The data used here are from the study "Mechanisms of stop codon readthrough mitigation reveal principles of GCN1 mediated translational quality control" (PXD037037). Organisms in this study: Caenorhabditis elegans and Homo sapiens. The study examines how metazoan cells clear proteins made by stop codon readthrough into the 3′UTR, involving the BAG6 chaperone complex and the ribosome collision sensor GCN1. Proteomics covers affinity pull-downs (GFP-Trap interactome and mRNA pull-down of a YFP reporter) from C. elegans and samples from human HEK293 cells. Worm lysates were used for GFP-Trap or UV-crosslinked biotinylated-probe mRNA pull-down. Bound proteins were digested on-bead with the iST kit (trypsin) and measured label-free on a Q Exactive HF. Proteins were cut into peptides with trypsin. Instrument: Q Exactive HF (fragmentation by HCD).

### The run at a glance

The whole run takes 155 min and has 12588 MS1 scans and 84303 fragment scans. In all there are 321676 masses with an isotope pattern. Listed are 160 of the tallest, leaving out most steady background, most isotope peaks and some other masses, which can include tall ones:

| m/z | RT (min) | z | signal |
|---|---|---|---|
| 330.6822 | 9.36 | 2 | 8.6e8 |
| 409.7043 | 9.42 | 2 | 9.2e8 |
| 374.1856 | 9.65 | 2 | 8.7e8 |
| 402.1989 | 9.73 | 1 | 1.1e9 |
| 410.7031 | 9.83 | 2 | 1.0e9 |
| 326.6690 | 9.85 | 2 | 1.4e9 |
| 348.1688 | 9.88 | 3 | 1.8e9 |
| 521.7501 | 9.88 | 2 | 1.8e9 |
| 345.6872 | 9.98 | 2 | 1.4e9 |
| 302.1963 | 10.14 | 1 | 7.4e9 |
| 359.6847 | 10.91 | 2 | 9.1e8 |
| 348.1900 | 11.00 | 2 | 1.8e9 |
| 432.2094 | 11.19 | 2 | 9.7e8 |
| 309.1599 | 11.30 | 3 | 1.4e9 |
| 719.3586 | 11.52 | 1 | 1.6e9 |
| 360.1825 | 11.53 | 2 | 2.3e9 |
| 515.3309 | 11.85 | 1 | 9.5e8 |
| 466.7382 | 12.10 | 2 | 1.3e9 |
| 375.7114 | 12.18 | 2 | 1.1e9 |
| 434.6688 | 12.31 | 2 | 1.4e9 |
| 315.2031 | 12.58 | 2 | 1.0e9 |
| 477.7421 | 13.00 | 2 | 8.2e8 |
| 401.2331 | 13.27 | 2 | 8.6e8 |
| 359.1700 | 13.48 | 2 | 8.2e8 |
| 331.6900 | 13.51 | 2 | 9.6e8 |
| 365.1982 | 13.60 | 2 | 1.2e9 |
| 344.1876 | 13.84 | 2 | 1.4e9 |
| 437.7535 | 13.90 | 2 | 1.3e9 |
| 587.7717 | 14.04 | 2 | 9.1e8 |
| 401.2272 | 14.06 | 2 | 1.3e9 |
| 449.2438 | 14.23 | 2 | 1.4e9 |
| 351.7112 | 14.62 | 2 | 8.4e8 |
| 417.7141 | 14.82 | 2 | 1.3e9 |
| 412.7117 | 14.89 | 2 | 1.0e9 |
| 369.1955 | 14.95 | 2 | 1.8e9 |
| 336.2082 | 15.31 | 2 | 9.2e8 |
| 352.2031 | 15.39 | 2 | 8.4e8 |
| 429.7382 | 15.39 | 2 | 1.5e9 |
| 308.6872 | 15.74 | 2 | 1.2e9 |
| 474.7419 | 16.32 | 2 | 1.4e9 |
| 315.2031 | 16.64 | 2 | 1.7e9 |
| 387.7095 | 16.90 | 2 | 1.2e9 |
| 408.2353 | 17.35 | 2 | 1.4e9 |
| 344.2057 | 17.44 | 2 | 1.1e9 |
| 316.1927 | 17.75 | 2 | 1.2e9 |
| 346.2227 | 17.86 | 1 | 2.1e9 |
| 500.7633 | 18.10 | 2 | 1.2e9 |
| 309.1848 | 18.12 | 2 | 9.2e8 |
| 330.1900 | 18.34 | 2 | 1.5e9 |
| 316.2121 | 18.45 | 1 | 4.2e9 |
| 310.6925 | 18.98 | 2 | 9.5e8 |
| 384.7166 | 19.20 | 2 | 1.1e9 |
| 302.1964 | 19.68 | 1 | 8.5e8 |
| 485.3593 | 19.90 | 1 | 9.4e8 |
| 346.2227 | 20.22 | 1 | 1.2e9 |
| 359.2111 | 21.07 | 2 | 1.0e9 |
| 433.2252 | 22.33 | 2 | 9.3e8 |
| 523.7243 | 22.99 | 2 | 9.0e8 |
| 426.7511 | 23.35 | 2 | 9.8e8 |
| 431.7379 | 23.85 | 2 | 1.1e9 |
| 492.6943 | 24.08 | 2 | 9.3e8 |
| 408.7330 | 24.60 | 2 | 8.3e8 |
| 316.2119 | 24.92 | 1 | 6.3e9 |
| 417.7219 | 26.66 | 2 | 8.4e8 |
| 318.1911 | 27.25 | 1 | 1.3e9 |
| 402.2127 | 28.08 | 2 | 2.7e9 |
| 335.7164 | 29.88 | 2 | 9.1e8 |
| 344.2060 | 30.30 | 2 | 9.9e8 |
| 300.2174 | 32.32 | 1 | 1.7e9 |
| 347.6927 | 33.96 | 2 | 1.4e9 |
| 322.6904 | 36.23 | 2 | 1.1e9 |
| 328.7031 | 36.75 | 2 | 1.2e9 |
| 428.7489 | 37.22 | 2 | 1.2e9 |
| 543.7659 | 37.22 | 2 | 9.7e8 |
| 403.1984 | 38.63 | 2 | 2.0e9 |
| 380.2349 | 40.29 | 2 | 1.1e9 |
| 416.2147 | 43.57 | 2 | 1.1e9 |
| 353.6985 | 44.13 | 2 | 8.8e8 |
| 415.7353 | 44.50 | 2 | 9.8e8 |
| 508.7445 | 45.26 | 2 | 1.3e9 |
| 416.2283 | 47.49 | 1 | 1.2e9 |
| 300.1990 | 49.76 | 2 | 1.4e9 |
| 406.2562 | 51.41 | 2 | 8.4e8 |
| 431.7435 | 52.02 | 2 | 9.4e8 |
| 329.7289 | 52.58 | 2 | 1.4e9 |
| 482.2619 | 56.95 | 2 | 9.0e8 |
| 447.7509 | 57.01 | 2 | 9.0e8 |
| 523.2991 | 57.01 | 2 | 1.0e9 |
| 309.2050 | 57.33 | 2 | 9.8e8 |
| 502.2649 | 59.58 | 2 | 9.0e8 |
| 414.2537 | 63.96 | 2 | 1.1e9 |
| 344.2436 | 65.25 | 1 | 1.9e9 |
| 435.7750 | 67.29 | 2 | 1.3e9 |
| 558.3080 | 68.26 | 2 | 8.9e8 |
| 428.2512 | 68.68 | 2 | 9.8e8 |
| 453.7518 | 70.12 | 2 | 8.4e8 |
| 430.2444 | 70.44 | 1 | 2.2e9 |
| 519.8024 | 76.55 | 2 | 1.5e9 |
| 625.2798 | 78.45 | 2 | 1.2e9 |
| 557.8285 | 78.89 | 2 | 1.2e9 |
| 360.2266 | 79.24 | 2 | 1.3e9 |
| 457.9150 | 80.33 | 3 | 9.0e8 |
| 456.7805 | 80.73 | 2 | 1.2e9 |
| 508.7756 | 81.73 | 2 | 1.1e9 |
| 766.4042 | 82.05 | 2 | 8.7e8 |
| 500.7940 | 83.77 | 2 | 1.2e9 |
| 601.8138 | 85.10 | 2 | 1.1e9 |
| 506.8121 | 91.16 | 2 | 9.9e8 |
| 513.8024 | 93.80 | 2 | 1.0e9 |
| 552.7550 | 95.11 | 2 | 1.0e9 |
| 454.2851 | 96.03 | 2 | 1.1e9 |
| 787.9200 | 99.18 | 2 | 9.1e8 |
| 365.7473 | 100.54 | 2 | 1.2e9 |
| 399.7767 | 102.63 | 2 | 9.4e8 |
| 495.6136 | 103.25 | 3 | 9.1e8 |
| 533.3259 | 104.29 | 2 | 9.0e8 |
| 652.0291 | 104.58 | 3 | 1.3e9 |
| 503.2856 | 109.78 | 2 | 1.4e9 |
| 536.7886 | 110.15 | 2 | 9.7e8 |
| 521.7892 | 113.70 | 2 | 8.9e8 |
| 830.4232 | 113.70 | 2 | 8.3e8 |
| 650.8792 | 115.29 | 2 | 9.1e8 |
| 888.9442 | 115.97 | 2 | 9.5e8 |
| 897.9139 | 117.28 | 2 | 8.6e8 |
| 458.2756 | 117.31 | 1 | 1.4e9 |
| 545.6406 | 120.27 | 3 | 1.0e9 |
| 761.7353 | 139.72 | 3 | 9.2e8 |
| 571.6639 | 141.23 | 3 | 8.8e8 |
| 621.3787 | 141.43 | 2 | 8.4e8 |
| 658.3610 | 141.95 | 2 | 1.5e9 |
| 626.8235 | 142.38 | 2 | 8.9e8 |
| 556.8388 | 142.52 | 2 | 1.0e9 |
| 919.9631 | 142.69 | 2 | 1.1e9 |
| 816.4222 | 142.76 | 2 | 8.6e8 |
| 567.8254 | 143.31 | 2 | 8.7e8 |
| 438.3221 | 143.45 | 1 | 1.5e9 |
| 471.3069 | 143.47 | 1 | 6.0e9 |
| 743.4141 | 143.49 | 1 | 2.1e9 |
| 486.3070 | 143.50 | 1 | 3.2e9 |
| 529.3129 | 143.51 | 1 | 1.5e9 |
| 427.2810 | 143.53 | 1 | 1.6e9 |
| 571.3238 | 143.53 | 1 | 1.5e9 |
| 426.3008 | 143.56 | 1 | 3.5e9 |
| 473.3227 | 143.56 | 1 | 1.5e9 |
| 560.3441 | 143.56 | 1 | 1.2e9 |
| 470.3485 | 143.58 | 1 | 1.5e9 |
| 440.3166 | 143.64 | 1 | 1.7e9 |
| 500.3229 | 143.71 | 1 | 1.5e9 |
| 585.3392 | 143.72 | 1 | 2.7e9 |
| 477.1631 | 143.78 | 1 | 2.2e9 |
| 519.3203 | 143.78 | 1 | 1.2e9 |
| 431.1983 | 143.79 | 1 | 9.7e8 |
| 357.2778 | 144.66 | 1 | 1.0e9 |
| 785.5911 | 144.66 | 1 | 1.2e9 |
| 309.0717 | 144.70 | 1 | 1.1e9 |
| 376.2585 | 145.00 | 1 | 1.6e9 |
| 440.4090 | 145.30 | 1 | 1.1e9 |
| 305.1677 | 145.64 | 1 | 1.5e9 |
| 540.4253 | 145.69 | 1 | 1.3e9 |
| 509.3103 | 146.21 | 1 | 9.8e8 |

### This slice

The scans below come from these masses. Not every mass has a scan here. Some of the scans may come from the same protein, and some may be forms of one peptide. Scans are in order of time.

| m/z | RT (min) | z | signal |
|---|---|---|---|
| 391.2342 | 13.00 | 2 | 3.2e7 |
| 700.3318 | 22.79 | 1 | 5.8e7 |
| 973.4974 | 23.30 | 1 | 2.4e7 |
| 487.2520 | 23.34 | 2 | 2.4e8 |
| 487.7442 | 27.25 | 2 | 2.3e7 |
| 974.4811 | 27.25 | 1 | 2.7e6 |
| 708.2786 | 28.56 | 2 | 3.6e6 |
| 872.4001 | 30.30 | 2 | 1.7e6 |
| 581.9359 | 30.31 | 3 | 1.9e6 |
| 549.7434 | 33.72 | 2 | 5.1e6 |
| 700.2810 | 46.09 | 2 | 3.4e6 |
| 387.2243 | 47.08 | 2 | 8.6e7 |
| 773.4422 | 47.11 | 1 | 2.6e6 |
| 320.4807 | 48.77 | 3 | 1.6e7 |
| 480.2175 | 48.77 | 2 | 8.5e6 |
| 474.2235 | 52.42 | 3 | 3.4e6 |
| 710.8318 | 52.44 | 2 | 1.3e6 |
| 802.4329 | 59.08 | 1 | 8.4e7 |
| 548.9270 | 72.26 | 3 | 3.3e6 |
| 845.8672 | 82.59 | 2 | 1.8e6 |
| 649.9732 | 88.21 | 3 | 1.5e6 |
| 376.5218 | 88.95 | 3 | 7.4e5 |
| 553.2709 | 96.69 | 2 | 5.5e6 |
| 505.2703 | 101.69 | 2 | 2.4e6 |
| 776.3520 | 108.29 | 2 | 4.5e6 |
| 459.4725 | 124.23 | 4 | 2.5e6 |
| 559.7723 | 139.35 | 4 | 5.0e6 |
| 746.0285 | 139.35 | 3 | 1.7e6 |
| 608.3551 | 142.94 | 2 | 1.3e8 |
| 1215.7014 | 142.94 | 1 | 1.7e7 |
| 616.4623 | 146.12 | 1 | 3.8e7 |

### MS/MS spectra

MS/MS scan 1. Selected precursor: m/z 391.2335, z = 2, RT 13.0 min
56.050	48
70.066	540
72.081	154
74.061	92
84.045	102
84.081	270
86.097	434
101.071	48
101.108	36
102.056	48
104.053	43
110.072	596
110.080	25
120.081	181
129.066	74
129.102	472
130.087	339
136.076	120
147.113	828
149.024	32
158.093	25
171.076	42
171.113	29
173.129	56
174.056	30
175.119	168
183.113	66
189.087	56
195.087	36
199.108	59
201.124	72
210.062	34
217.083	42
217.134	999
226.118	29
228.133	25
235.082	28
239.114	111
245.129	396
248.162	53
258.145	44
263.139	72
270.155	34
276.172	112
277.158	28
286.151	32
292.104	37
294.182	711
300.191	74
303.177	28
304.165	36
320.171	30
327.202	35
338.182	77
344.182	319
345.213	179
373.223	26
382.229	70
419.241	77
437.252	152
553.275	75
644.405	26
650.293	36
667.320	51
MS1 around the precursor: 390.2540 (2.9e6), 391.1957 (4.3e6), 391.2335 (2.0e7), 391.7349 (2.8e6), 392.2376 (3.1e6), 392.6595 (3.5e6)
Labelled peaks: immonium P (70.066); immonium V (72.081); immonium T (74.061); immonium K-NH3 (84.081); immonium K (101.108); immonium H (110.072); y1-H2O (129.102); y1-NH3 (130.087); y1 (147.113); b2 (239.114); y2 (248.162); internal TVV (300.191); b3-H2O (320.171); y3-H2O (327.202); b3 (338.182); y3 (345.213); precursor-H2O^2 (382.229); b4-H2O (419.241); b4 (437.252); y6 (644.405)
Candidate peptides:
#1 HTVVPTK - 99%
Source protein: Coiled-coil domain-containing protein 25 (CELE_Y54G11A.2, Q9XW03)

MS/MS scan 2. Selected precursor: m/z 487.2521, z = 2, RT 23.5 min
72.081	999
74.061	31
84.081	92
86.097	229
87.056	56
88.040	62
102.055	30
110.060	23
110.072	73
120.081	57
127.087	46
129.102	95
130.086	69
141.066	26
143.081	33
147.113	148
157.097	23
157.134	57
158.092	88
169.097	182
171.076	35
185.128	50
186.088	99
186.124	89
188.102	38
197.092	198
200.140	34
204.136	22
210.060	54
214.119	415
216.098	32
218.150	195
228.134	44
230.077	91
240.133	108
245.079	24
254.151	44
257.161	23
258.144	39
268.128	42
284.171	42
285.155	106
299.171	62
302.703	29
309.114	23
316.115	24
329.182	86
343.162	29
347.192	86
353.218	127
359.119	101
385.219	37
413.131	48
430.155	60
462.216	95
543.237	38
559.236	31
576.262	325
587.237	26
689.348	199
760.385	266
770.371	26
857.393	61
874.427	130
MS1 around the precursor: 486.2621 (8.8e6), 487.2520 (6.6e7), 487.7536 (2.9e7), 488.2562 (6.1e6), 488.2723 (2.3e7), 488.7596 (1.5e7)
Labelled peaks: immonium V (72.081); immonium K-NH3 (84.081); immonium L/I (86.097); immonium N (87.056); immonium D (88.040); immonium E (102.055); y1-H2O (129.102); y1-NH3 (130.086); y1 (147.113); internal AL-CO (157.134); internal NA-CO (158.092); internal AL (185.128); internal NA (186.088); a2 (186.124); b2-NH3 (197.092); y2-H2O (200.140); b2 (214.119); y2 (218.150); internal LN (228.134); internal ND (230.077); internal DE (245.079); a3 (257.161); b3-NH3 (268.128); b3 (285.155); internal NAL (299.171); internal DEA (316.115); y3-H2O (329.182); internal LND (343.162); y3 (347.192); internal NDE (359.119); internal NDEA (430.155); y4 (462.216); y5-NH3 (559.236); y5 (576.262); y6 (689.348); y7 (760.385); y8-NH3 (857.393); y8 (874.427)
Candidate peptides:
#1 VNALNDEAK - 99%
Source protein: Fatty-acid and retinol-binding protein 1 (far-1, P34382)

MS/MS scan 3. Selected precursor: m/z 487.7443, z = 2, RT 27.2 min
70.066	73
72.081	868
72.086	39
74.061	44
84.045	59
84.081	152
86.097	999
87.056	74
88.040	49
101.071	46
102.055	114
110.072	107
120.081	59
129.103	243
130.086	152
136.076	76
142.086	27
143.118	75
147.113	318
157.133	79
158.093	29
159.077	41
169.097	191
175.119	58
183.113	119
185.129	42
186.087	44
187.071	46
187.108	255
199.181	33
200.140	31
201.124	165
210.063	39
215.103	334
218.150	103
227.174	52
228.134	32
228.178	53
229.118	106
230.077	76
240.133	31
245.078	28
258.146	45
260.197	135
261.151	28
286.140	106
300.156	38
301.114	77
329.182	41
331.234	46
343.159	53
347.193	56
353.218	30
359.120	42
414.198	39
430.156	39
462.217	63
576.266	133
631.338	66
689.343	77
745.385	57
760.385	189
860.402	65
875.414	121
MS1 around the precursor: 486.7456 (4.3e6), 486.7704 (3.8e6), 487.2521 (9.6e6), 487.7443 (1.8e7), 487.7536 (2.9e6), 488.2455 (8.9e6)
Relative to scan 2, this peptide measures about 0.98 Da heavier. Shared peaks include scan 2's y1, y2, y3, y4, y5, y6 and y7. Shifted by that mass: that scan's b2 to 215.103, b3 to 286.140, y8 to 875.414.
Labelled peaks: immonium V (72.081); immonium E-H2O (84.045); immonium K-NH3 (84.081); immonium L/I (86.097); immonium N (87.056); immonium D (88.040); immonium E (102.055); y1-H2O (129.103); y1-NH3 (130.086); y1 (147.113); internal AL-CO (157.133); internal N[Deamidated]A-CO (159.077); internal AL (185.129); internal N[Deamidated]A (187.071); a2 (187.108); y2-H2O (200.140); y2-NH3 (201.124); b2 (215.103); y2 (218.150); internal LN (228.134); internal ND (230.077); internal DE (245.078); a3 (258.146); b3 (286.140); internal N[Deamidated]AL (300.156); y3-H2O (329.182); internal LND (343.159); y3 (347.193); internal NDE (359.120); internal N[Deamidated]ALN (414.198); internal NDEA (430.156); y4 (462.217); y5 (576.266); y6 (689.343); y7 (760.385); y8 (875.414)
Candidate peptides:
#1 VN[Deamidated]ALNDEAK - 99%
Source protein: Fatty-acid and retinol-binding protein 1 (far-1, P34382)

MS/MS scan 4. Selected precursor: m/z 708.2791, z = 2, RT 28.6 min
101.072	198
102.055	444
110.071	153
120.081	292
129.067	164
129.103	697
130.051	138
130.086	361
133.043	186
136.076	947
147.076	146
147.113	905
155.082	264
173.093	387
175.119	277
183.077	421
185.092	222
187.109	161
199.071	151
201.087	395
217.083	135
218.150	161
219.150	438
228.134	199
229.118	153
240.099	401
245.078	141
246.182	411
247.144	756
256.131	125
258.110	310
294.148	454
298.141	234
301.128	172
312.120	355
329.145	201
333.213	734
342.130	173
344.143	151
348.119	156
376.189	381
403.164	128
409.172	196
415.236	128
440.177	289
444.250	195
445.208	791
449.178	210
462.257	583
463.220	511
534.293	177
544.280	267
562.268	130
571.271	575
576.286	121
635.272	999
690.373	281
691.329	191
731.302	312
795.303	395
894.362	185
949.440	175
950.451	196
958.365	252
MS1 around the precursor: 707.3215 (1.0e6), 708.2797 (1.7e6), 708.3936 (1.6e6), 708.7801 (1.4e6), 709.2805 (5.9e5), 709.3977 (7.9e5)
Labelled peaks: immonium Q (101.072); a1 (102.055); y1-H2O (129.103); y1-NH3 (130.086); immonium C(cam) (133.043); immonium Y (136.076); y1 (147.113); a2 (173.093); b2-H2O (183.077); b2 (201.087); y2 (294.148); b3-H2O (312.120); internal AEQ (329.145); internal PED (342.130); y3 (409.172); b4-H2O (440.177); y5-CH4SO (571.271); y5 (635.272); y6-CH4SO (731.302); y6 (795.303); y7-CH4SO (894.362); y7 (958.365)
Candidate peptides:
#1 EAEQYC[Carbamidomethyl]PEDM[Oxidation]K - 99%
Source protein: Golgi apparatus protein 1 homolog (F14E5.2, Q19459)

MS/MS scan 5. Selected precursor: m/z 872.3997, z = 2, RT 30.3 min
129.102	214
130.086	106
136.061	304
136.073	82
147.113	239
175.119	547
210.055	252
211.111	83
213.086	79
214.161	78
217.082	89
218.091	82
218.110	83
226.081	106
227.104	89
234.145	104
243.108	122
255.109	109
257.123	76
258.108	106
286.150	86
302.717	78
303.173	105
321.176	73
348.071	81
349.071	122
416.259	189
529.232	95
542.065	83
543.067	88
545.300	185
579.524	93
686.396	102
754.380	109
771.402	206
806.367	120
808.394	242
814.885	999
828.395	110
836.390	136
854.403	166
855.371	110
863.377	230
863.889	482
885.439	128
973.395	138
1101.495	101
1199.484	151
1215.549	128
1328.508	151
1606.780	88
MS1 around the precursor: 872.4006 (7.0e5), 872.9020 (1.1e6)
Labelled peaks: y1 (175.119); internal SE (217.082); b2-NH3 (255.109); internal QE (258.108); y2-NH3 (286.150); y2 (303.173); y3 (416.259); b4 (529.232); y4 (545.300); y6-NH3 (754.380); y6 (771.402); y13-NH3^2 (806.367); y13^2 (814.885); precursor-H2O^2 (863.377); precursor-NH3^2 (863.889); y7 (885.439); b8 (973.395); y9 (1101.495); b10 (1199.484); y10 (1215.549); b11 (1328.508)
Candidate peptides:
#1 DRQENSENPEELQR - 99%
Source protein: E3 ubiquitin-protein ligase CHIP (chn-1, G5ECY6)

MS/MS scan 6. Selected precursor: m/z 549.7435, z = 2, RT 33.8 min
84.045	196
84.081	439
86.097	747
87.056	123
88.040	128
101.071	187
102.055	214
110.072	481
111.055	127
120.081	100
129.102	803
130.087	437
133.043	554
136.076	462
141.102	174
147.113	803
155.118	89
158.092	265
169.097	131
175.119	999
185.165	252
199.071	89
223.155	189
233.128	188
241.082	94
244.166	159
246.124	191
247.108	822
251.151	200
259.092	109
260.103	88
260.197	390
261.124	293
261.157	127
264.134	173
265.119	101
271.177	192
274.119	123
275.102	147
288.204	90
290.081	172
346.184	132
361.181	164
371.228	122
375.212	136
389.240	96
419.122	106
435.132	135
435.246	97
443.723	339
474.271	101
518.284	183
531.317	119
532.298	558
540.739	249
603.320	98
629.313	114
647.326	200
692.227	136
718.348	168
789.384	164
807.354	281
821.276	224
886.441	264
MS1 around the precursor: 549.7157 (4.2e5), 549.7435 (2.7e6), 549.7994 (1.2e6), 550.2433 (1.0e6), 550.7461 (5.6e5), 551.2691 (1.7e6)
Labelled peaks: immonium E-H2O (84.045); immonium K-NH3 (84.081); immonium L/I (86.097); a1 (101.071); immonium E (102.055); y1-H2O (129.102); y1-NH3 (130.087); immonium C(cam) (133.043); immonium Y (136.076); y1 (147.113); y2 (260.197); a2 (264.134); b2-H2O (274.119); b2-NH3 (275.102); y3-H2O (371.228); y3 (389.240); internal C[Carbamidomethyl]EE (419.122); b3-NH3 (435.132); y4 (518.284); precursor-H2O^2 (540.739); y5-H2O (629.313); y5 (647.326); y6 (807.354); b6-H2O (821.276)
Candidate peptides:
#1 QYC[Carbamidomethyl]EEELK - 99%
Source protein: Golgi apparatus protein 1 homolog (F14E5.2, Q19459)

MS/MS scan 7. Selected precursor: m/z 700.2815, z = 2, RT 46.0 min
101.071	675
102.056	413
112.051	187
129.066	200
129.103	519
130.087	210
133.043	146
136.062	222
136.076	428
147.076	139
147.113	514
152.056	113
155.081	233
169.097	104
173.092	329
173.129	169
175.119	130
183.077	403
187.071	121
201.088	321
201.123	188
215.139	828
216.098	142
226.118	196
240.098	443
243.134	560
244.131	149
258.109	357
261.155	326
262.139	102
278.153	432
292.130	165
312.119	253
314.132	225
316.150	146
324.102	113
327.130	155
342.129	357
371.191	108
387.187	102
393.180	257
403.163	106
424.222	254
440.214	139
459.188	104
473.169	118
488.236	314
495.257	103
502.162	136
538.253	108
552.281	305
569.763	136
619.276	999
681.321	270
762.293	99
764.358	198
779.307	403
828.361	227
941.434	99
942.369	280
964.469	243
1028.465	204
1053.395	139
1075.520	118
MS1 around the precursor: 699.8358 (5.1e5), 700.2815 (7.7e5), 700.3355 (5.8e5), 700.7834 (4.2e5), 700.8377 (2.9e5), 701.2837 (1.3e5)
Compared with scan 4, this peptide measures about 16.00 Da lighter. Shared peaks include scan 4's b2 and y1. Shifted by that mass: scan 4's y2 to 278.153, y3 to 393.180, y5 to 619.276, y6 to 779.307, y7 to 942.369.
Labelled peaks: immonium Q (101.071); a1 (102.056); y1-H2O (129.103); y1-NH3 (130.087); immonium C(cam) (133.043); immonium Y (136.076); y1 (147.113); a2 (173.092); b2-H2O (183.077); b2 (201.088); y2 (278.153); b3-H2O (312.119); internal PED (342.129); y3 (393.180); internal PEDM (473.169); internal C[Carbamidomethyl]PED (502.162); y5 (619.276); y6 (779.307); y7 (942.369); y8-NH3 (1053.395)
Candidate peptides:
#1 EAEQYC[Carbamidomethyl]PEDMK - 99%
Source protein: Golgi apparatus protein 1 homolog (F14E5.2, Q19459)

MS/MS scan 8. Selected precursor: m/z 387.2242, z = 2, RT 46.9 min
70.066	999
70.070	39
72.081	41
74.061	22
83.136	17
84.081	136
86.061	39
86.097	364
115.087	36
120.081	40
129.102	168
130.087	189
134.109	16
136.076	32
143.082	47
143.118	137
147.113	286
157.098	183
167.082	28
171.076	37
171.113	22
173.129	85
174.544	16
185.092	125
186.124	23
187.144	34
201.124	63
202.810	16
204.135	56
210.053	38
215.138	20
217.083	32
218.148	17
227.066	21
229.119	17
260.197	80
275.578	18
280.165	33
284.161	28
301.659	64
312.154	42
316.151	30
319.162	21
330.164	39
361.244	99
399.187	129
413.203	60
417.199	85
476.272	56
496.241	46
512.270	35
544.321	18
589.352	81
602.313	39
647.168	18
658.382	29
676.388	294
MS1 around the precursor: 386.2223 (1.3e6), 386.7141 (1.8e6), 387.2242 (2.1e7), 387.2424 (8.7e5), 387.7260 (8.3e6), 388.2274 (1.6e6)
Labelled peaks: immonium P (70.066); immonium T (74.061); immonium K-NH3 (84.081); immonium L/I (86.097); y1-H2O (129.102); y1-NH3 (130.087); y1 (147.113); a2 (157.098); b2-H2O (167.082); internal SL-CO (173.129); b2 (185.092); internal TL-CO (187.144); internal SL (201.124); internal TL (215.138); internal DT (217.083); internal LD (229.119); y2 (260.197); b3-H2O (280.165); internal LDT-H2O (312.154); internal SLD (316.151); internal LDT (330.164); y3 (361.244); b4 (413.203); internal SLDT (417.199); y4 (476.272); b5-H2O (496.241); y5 (589.352); y6-H2O (658.382); y6 (676.388)
Candidate peptides:
#1 PSLDTLK - 98%
Source protein: Fatty-acid and retinol-binding protein 1 (far-1, P34382) (or a close relative)

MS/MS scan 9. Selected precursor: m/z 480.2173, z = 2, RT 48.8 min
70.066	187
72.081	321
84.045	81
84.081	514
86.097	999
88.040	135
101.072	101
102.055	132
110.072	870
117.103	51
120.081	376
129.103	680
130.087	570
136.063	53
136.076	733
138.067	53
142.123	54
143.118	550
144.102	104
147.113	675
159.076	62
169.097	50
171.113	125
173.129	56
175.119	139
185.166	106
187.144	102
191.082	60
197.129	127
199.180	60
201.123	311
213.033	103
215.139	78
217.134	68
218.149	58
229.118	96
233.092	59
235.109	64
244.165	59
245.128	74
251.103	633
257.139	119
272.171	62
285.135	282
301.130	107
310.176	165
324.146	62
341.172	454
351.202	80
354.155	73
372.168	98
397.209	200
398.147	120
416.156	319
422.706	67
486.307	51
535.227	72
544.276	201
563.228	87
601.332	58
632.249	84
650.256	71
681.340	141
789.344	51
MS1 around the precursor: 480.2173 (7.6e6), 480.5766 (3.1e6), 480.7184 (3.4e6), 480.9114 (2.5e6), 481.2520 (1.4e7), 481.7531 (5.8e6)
Labelled peaks: immonium K-NH3 (84.081); a1 (88.040); immonium H (110.072); immonium F (120.081); y1-H2O (129.103); y1-NH3 (130.087); immonium Y (136.076); y1 (147.113); internal FS (235.109); a2 (251.103); internal HF-CO (257.139); internal HF (285.135); internal YH (301.130); y2 (310.176); y5^2 (341.172); internal HFS-H2O (354.155); internal HFS (372.168); y3 (397.209); b3-H2O (398.147); b3 (416.156); y6^2 (422.706); a4 (535.227); y4 (544.276); b4 (563.228); b5-H2O (632.249); b5 (650.256); y5 (681.340)
Candidate peptides:
#1 DYHFSYK - 99%
Source protein: Golgi apparatus protein 1 homolog (F14E5.2, Q19459)

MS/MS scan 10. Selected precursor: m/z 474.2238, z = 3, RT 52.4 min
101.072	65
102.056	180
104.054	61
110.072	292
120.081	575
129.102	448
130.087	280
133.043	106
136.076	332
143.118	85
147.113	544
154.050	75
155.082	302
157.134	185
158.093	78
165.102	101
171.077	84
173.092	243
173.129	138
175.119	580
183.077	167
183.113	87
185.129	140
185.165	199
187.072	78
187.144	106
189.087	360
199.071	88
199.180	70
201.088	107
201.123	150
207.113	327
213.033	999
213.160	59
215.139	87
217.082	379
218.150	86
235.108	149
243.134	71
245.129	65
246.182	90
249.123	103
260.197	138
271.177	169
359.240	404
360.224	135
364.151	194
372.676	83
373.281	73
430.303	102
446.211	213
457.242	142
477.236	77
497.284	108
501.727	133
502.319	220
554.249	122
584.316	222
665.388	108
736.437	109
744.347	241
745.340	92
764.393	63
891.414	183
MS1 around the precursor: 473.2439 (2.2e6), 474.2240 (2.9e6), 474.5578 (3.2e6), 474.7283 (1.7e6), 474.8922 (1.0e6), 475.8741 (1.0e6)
Labelled peaks: a1 (102.056); immonium H (110.072); immonium F (120.081); y1-H2O (129.102); y1-NH3 (130.087); immonium C(cam) (133.043); y1 (147.113); a2 (173.092); b2-H2O (183.077); b2 (201.088); y2 (246.182); y3 (360.224); internal SEF (364.151); y6^2 (372.676); y7^2 (446.211); internal LSEF (477.236); y4 (497.284); y8-H2O^2 (501.727); y9^2 (554.249); y5 (584.316); y6 (744.347); y7 (891.414)
Candidate peptides:
#1 EALSEFC[Carbamidomethyl]SHNVK - 99%
Source protein: Golgi apparatus protein 1 homolog (F14E5.2, Q19459)

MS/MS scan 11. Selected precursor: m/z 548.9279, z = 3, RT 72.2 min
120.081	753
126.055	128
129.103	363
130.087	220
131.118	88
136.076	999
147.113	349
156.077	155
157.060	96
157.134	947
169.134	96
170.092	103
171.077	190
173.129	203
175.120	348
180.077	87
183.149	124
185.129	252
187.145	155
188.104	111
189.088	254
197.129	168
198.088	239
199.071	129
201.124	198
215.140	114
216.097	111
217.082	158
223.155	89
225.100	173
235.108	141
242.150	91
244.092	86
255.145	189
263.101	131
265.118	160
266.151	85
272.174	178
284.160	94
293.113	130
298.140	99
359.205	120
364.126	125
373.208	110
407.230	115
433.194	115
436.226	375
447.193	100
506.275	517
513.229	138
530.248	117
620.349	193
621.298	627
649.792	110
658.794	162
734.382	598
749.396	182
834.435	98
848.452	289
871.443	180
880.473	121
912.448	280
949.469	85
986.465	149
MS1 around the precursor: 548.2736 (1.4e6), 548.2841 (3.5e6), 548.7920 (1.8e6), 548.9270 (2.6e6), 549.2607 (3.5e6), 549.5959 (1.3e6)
Labelled peaks: immonium F (120.081); y1 (175.120); a2 (188.104); b2-H2O (198.088); b2-NH3 (199.071); b2 (216.097); y2-NH3 (255.145); y2 (272.174); y3 (359.205); y7^2 (436.226); b8-H2O^2 (447.193); y4 (506.275); b5-H2O (513.229); y5 (621.298); y11-H2O^2 (649.792); y11^2 (658.794); y6 (734.382); y7 (871.443); y8 (986.465)
Candidate peptides:
#1 QSISDQN[Deamidated]HIDFSPR - 95%
Source protein: Golgi apparatus protein 1 homolog (F14E5.2, Q19459)

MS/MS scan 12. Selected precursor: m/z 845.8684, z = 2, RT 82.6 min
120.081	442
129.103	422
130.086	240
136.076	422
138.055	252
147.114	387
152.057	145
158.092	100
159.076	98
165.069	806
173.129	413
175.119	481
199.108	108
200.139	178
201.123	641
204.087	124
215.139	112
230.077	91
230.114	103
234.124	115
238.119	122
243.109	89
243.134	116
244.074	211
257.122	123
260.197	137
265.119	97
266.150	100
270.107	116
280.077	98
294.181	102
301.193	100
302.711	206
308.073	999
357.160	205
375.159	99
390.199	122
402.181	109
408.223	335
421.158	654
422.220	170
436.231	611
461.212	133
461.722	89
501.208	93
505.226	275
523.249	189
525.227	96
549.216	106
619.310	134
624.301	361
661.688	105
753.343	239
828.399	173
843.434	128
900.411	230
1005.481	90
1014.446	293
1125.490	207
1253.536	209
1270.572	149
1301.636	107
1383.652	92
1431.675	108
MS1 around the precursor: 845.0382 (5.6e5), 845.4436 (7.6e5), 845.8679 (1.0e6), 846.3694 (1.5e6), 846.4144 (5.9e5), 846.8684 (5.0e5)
Labelled peaks: immonium F (120.081); y1-H2O (129.103); y1-NH3 (130.086); y1 (147.114); b2-CH4SO (244.074); a2 (280.077); y2 (294.181); b2 (308.073); b3-CH4SO (357.160); internal C[Carbamidomethyl]LQ (402.181); y3 (408.223); b3 (421.158); y4 (523.249); b4 (549.216); y5 (624.301); y6 (753.343); y7 (900.411); y8 (1014.446); y9-NH3 (1125.490); y10-NH3 (1253.536); y10 (1270.572); y11 (1383.652)
Candidate peptides:
#1 M[Oxidation]C[Carbamidomethyl]LQQNFETDNFK - 99%
Source protein: Golgi apparatus protein 1 homolog (F14E5.2, Q19459)

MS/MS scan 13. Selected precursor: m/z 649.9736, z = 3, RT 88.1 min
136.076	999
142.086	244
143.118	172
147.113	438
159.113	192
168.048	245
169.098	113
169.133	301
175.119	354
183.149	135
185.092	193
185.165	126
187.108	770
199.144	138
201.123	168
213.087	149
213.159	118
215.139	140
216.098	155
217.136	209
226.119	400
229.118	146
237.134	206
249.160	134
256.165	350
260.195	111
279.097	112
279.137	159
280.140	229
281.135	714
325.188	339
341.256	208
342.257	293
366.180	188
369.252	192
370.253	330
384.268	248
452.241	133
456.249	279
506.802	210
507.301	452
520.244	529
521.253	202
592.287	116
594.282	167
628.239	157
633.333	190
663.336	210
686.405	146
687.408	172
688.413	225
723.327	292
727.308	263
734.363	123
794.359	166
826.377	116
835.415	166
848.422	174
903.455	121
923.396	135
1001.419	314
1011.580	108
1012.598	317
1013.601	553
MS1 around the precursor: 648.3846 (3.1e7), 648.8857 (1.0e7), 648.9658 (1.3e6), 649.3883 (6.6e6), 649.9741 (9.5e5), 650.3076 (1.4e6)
Labelled peaks: immonium Y (136.076); y1 (147.113); b2 (237.134); b3 (366.180); y4-CH4SO (456.249); y4 (520.244); b5 (594.282); y5 (633.333); b6 (723.327); y7 (848.422); b8 (1001.419)
Candidate peptides:
#1 VHELDEYDVSQLPM[Oxidation]EK - 99%
Source protein: NADPH-dependent diflavin oxidoreductase 1 (fre-1, M1ZMI3)

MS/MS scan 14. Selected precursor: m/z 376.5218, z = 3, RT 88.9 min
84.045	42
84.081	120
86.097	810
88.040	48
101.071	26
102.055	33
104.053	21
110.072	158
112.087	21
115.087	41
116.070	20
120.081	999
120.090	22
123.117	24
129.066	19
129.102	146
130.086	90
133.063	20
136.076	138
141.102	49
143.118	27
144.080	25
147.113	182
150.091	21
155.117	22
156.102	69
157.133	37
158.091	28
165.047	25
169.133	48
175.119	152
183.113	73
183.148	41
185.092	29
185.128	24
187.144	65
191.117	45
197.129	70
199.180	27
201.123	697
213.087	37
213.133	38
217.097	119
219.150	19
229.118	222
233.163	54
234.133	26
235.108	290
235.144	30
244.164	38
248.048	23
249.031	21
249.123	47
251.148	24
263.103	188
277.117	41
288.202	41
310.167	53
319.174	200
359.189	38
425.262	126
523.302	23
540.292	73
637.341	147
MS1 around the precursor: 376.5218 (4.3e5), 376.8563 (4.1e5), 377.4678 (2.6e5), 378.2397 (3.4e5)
Labelled peaks: immonium L/I (86.097); a1 (88.040); immonium H (110.072); immonium R-NH3 (112.087); immonium F (120.081); y1-NH3 (158.091); y1 (175.119); internal DP-CO (185.092); a2 (201.123); internal DP (213.087); y3^2 (213.133); b2 (229.118); internal FD-CO (235.108); internal HL (251.148); internal FD (263.103); y2 (288.202); y5-H2O^2 (310.167); y5^2 (319.174); y3 (425.262); y4 (540.292); y5 (637.341)
Candidate peptides:
#1 DIFDPDHLR - 99%
Source protein: Oxidation resistance protein 1 (lmd-3, H2L003)

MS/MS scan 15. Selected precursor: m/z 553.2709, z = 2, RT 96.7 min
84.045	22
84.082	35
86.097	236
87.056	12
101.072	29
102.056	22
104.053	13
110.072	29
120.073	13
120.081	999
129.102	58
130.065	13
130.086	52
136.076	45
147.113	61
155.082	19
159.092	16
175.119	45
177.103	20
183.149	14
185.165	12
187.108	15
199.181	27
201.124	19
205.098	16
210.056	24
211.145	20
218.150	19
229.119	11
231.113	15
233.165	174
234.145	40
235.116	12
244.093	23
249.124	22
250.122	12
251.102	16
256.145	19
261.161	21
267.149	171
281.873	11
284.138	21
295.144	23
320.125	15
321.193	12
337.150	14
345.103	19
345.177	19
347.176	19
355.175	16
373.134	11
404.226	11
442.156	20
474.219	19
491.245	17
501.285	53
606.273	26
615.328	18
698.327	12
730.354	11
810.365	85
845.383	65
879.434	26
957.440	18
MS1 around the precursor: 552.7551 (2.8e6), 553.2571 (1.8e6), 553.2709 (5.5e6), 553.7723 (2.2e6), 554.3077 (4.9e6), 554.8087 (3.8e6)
Labelled peaks: immonium K-NH3 (84.082); immonium L/I (86.097); immonium N (87.056); immonium F (120.081); y1-H2O (129.102); y1-NH3 (130.086); y1 (147.113); immonium W (159.092); y2-NH3 (201.124); y2 (218.150); internal LD (229.119); a2 (233.165); internal PW-CO (256.145); b2 (261.161); internal PW (284.138); internal DDN (345.103); internal PWA (355.175); y3 (404.226); internal DDNP (442.156); y4 (501.285); y5 (615.328); y6 (730.354); y7 (845.383)
Candidate peptides:
#1 FLDDNPWAK - 99%
Source protein: E3 ubiquitin-protein ligase CHIP (chn-1, G5ECY6)
Another precursor seems to contribute: FFGFDQESK (2+, m/z 552.76): y2 (234.145); b2 (295.144); y4 (491.245); y5 (606.273); y7 (810.365); y8 (957.440)

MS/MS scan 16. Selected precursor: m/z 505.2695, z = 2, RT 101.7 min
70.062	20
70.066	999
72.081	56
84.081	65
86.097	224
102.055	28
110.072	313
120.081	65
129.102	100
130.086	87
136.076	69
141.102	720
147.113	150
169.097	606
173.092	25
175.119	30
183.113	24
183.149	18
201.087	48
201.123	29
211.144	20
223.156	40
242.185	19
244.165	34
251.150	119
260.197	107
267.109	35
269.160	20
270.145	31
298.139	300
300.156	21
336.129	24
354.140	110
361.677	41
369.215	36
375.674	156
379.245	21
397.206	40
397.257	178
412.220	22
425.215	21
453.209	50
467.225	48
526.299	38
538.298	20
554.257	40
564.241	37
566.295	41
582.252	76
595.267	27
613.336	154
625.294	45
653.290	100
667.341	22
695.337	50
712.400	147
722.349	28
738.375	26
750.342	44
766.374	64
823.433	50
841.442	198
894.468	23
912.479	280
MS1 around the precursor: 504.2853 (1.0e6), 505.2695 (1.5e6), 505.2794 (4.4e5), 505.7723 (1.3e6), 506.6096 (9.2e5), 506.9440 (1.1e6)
Labelled peaks: immonium P (70.066); immonium V (72.081); immonium K-NH3 (84.081); immonium L/I (86.097); immonium E (102.055); immonium H (110.072); y1-H2O (129.102); y1-NH3 (130.086); a2 (141.102); y1 (147.113); b2 (169.097); internal AE-CO (173.092); internal AE (201.087); internal HL-CO (223.156); y2-H2O (242.185); internal HL (251.150); y2 (260.197); internal EH (267.109); a3 (270.145); b3 (298.139); internal AEV (300.156); internal SEH-H2O (336.129); internal SEH (354.140); a4 (369.215); b7^2 (375.674); y3-H2O (379.245); b4 (397.206); y3 (397.257); y7-H2O^2 (412.220); internal VSEH (453.209); internal SEHL (467.225); y4 (526.299); b6-H2O (595.267); y5 (613.336); y6 (712.400); a7 (722.349); b7 (750.342); y7-H2O (823.433); y7 (841.442); y8-H2O (894.468); y8 (912.479)
Candidate peptides:
#1 PAEVSEHLK - 99%
Source protein: Fatty-acid and retinol-binding protein 1 (far-1, P34382)

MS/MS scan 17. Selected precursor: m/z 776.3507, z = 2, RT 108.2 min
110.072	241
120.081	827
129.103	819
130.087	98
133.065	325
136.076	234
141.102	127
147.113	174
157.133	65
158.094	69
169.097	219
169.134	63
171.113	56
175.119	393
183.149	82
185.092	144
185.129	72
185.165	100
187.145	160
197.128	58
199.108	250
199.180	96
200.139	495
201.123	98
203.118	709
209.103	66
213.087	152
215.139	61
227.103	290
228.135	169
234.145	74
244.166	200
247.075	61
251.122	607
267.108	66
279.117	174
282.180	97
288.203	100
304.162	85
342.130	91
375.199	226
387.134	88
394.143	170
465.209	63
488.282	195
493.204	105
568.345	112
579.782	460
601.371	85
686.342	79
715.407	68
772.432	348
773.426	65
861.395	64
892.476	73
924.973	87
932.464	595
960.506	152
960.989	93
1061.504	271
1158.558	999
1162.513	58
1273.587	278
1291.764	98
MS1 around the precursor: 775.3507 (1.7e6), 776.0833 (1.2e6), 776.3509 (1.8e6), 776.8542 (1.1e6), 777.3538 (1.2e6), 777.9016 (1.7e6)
Labelled peaks: immonium F (120.081); internal LA-CO (157.133); y1-NH3 (158.094); y1 (175.119); internal DP-CO (185.092); internal LA (185.129); internal PE-CO (199.108); internal NL-CO (200.139); internal DP (213.087); internal PE (227.103); internal NL (228.135); internal MD (247.075); a2 (251.122); b2 (279.117); y2 (304.162); internal DPE (342.130); y3 (375.199); internal PEC[Carbamidomethyl] (387.134); b3 (394.143); y4 (488.282); y10^2 (579.782); y5 (601.371); y6 (715.407); y7 (772.432); y8 (932.464); y9 (1061.504); y10 (1158.558); y11 (1273.587)
Candidate peptides:
#1 FMDPEC[Carbamidomethyl]GNLLAER - 99%
Source protein: Golgi apparatus protein 1 homolog (F14E5.2, Q19459)

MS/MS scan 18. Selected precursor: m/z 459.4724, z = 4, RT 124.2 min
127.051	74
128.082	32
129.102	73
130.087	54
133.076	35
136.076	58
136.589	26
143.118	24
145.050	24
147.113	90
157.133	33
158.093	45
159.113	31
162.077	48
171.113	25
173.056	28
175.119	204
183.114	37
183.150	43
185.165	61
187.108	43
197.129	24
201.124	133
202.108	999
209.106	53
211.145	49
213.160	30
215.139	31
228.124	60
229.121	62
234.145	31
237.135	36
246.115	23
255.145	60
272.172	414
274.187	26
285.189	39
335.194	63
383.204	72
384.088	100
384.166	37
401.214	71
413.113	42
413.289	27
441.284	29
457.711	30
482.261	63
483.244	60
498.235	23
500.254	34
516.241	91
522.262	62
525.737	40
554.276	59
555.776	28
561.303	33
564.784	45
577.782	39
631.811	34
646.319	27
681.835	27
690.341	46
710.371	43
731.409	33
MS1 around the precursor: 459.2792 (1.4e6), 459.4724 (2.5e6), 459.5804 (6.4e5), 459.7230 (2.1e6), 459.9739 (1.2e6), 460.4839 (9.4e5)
Labelled peaks: no assignments
Candidate peptides: no peptide assigned

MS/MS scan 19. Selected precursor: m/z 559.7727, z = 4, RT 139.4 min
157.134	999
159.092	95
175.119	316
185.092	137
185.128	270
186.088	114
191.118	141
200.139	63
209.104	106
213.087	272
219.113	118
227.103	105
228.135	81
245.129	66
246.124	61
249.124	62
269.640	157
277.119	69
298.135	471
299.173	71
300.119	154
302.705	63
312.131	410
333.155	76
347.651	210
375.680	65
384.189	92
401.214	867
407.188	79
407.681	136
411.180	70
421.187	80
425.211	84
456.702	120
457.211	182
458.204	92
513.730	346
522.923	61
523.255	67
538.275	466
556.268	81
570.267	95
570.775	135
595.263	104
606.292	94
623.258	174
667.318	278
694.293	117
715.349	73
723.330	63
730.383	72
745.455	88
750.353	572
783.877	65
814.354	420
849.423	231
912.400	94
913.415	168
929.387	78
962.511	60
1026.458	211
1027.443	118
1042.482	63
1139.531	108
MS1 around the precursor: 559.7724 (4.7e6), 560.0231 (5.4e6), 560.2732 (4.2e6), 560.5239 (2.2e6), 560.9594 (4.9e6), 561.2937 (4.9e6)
Labelled peaks: a2 (157.134); immonium W (159.092); y1 (175.119); internal PD-CO (185.092); b2 (185.128); internal AN (186.088); internal AF-CO (191.118); internal NL-CO (200.139); internal HA (209.104); internal PD (213.087); internal AF (219.113); internal PE (227.103); internal NL (228.135); y4^2 (269.640); internal ANL (299.173); internal PDS (300.119); internal FAN (333.155); y6-CH4SO^2 (375.680); y3-NH3 (384.189); y3 (401.214); y6^2 (407.681); internal SWH (411.180); y7^2 (457.211); y13^3 (522.923); y13^3 isotope (523.255); y4 (538.275); y9^2 (570.775); y10^2 (606.292); internal PDSWH (623.258); y5 (667.318); internal PDSWHA (694.293); y12^2 (715.349); y6-CH4SO (750.353); y13^2 (783.877); y6 (814.354); y7-CH4SO (849.423); y7 (913.415); y8-CH4SO (962.511); y17^2 (1026.458)
Candidate peptides:
#1 ALPDSWHAFANLVM[Oxidation]EHPER - 99%
Source protein: Golgi apparatus protein 1 homolog (F14E5.2, Q19459)

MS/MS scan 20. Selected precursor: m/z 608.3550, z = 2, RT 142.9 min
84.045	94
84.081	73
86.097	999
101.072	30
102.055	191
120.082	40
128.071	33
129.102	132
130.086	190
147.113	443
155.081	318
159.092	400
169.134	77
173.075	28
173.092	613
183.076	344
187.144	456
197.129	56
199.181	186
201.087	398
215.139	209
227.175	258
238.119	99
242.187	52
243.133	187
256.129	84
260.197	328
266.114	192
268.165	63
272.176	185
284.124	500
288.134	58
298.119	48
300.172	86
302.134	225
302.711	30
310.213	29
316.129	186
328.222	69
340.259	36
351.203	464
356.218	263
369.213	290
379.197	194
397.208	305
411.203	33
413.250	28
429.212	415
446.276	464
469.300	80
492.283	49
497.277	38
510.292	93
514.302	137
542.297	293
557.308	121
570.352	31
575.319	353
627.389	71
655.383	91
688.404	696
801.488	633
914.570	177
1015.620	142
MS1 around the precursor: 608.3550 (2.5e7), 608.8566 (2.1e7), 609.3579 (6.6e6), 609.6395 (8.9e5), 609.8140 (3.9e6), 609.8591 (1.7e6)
Labelled peaks: immonium E-H2O (84.045); immonium K-NH3 (84.081); immonium L/I (86.097); a1 (102.055); y1-H2O (129.102); y1-NH3 (130.086); y1 (147.113); immonium W (159.092); a2 (173.092); b2-H2O (183.076); internal TL-CO (187.144); internal TL-H2O (197.129); internal LL-CO (199.181); b2 (201.087); internal TL (215.139); internal LL (227.175); y2-H2O (242.187); internal LE (243.133); y2 (260.197); internal WI-CO (272.176); b3-H2O (284.124); internal EW-CO (288.134); internal EW-H2O (298.119); internal WI (300.172); b3 (302.134); internal TLL-H2O (310.213); internal EW (316.129); internal TLL (328.222); internal LLL (340.259); internal LLE (356.218); b4-H2O (397.208); internal LEW-H2O (411.203); internal LEW (429.212); y3 (446.276); internal LLLE (469.300); b5-H2O (510.292); internal LLEW (542.297); y4-H2O (557.308); y4 (575.319); y5 (688.404); y6 (801.488); y7 (914.570); y8 (1015.620)
Candidate peptides:
#1 EATLLLEWIK - 99%
Source protein: Calponin-homology (CH) domain-containing protein (cpn-3, O01542)

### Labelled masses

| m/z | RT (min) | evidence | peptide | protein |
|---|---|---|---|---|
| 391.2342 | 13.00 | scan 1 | HTVVPTK | Coiled-coil domain-containing protein 25 (Q9XW03) |
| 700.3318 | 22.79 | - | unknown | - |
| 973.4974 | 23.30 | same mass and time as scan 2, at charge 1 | VNALNDEAK | far-1 |
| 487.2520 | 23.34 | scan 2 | VNALNDEAK | far-1 |
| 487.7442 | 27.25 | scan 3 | VN[Deamidated]ALNDEAK | far-1 |
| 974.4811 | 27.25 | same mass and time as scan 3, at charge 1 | VN[Deamidated]ALNDEAK | far-1 |
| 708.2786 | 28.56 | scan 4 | EAEQYC[Carbamidomethyl]PEDM[Oxidation]K | F14E5.2 |
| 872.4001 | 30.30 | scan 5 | DRQENSENPEELQR | chn-1 |
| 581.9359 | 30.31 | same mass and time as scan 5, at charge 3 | DRQENSENPEELQR | chn-1 |
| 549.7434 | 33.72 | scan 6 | QYC[Carbamidomethyl]EEELK | F14E5.2 |
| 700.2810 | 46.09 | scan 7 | EAEQYC[Carbamidomethyl]PEDMK | F14E5.2 |
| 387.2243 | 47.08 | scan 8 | PSLDTLK | far-1 (or a close relative) |
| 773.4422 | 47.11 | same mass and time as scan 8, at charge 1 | PSLDTLK | far-1 (or a close relative) |
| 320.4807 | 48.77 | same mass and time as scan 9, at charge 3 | DYHFSYK | F14E5.2 |
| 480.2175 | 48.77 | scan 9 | DYHFSYK | F14E5.2 |
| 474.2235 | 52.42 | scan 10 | EALSEFC[Carbamidomethyl]SHNVK | F14E5.2 |
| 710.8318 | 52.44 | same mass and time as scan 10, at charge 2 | EALSEFC[Carbamidomethyl]SHNVK | F14E5.2 |
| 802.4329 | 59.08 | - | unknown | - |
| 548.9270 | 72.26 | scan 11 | QSISDQN[Deamidated]HIDFSPR | F14E5.2 |
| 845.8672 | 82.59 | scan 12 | M[Oxidation]C[Carbamidomethyl]LQQNFETDNFK | F14E5.2 |
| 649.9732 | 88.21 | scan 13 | VHELDEYDVSQLPM[Oxidation]EK | fre-1 |
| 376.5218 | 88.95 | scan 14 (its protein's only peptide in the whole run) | DIFDPDHLR | lmd-3 (rests on one peptide) |
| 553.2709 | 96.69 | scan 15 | FLDDNPWAK | chn-1 |
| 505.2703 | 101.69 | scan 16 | PAEVSEHLK | far-1 |
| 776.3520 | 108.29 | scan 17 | FMDPEC[Carbamidomethyl]GNLLAER | F14E5.2 |
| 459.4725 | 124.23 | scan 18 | unknown | - |
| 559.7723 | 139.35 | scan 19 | ALPDSWHAFANLVM[Oxidation]EHPER | F14E5.2 |
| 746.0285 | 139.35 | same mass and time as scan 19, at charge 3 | ALPDSWHAFANLVM[Oxidation]EHPER | F14E5.2 |
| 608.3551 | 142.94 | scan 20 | EATLLLEWIK | cpn-3 |
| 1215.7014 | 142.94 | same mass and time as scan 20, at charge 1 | EATLLLEWIK | cpn-3 |
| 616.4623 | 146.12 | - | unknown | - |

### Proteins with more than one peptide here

- Scans 2, 3, 8 and 16: 3 peptides of Fatty-acid and retinol-binding protein 1 (far-1, P34382). These scans cover residues 39-47, 99-107 and 130-136 of its 182 residues. 1 of the peptides could also come from a close relative.
- Scans 4, 6, 7, 9, 10, 11, 12, 17 and 19: 8 peptides of Golgi apparatus protein 1 homolog (F14E5.2, Q19459). These scans cover residues 99-106, 276-288, 583-594, 600-612, 695-701, 900-910, 936-949 and 1096-1114 of its 1149 residues.
- Scans 5 and 15: 2 peptides of E3 ubiquitin-protein ligase CHIP (chn-1, G5ECY6). These scans cover residues 148-161 and 251-259 of its 266 residues.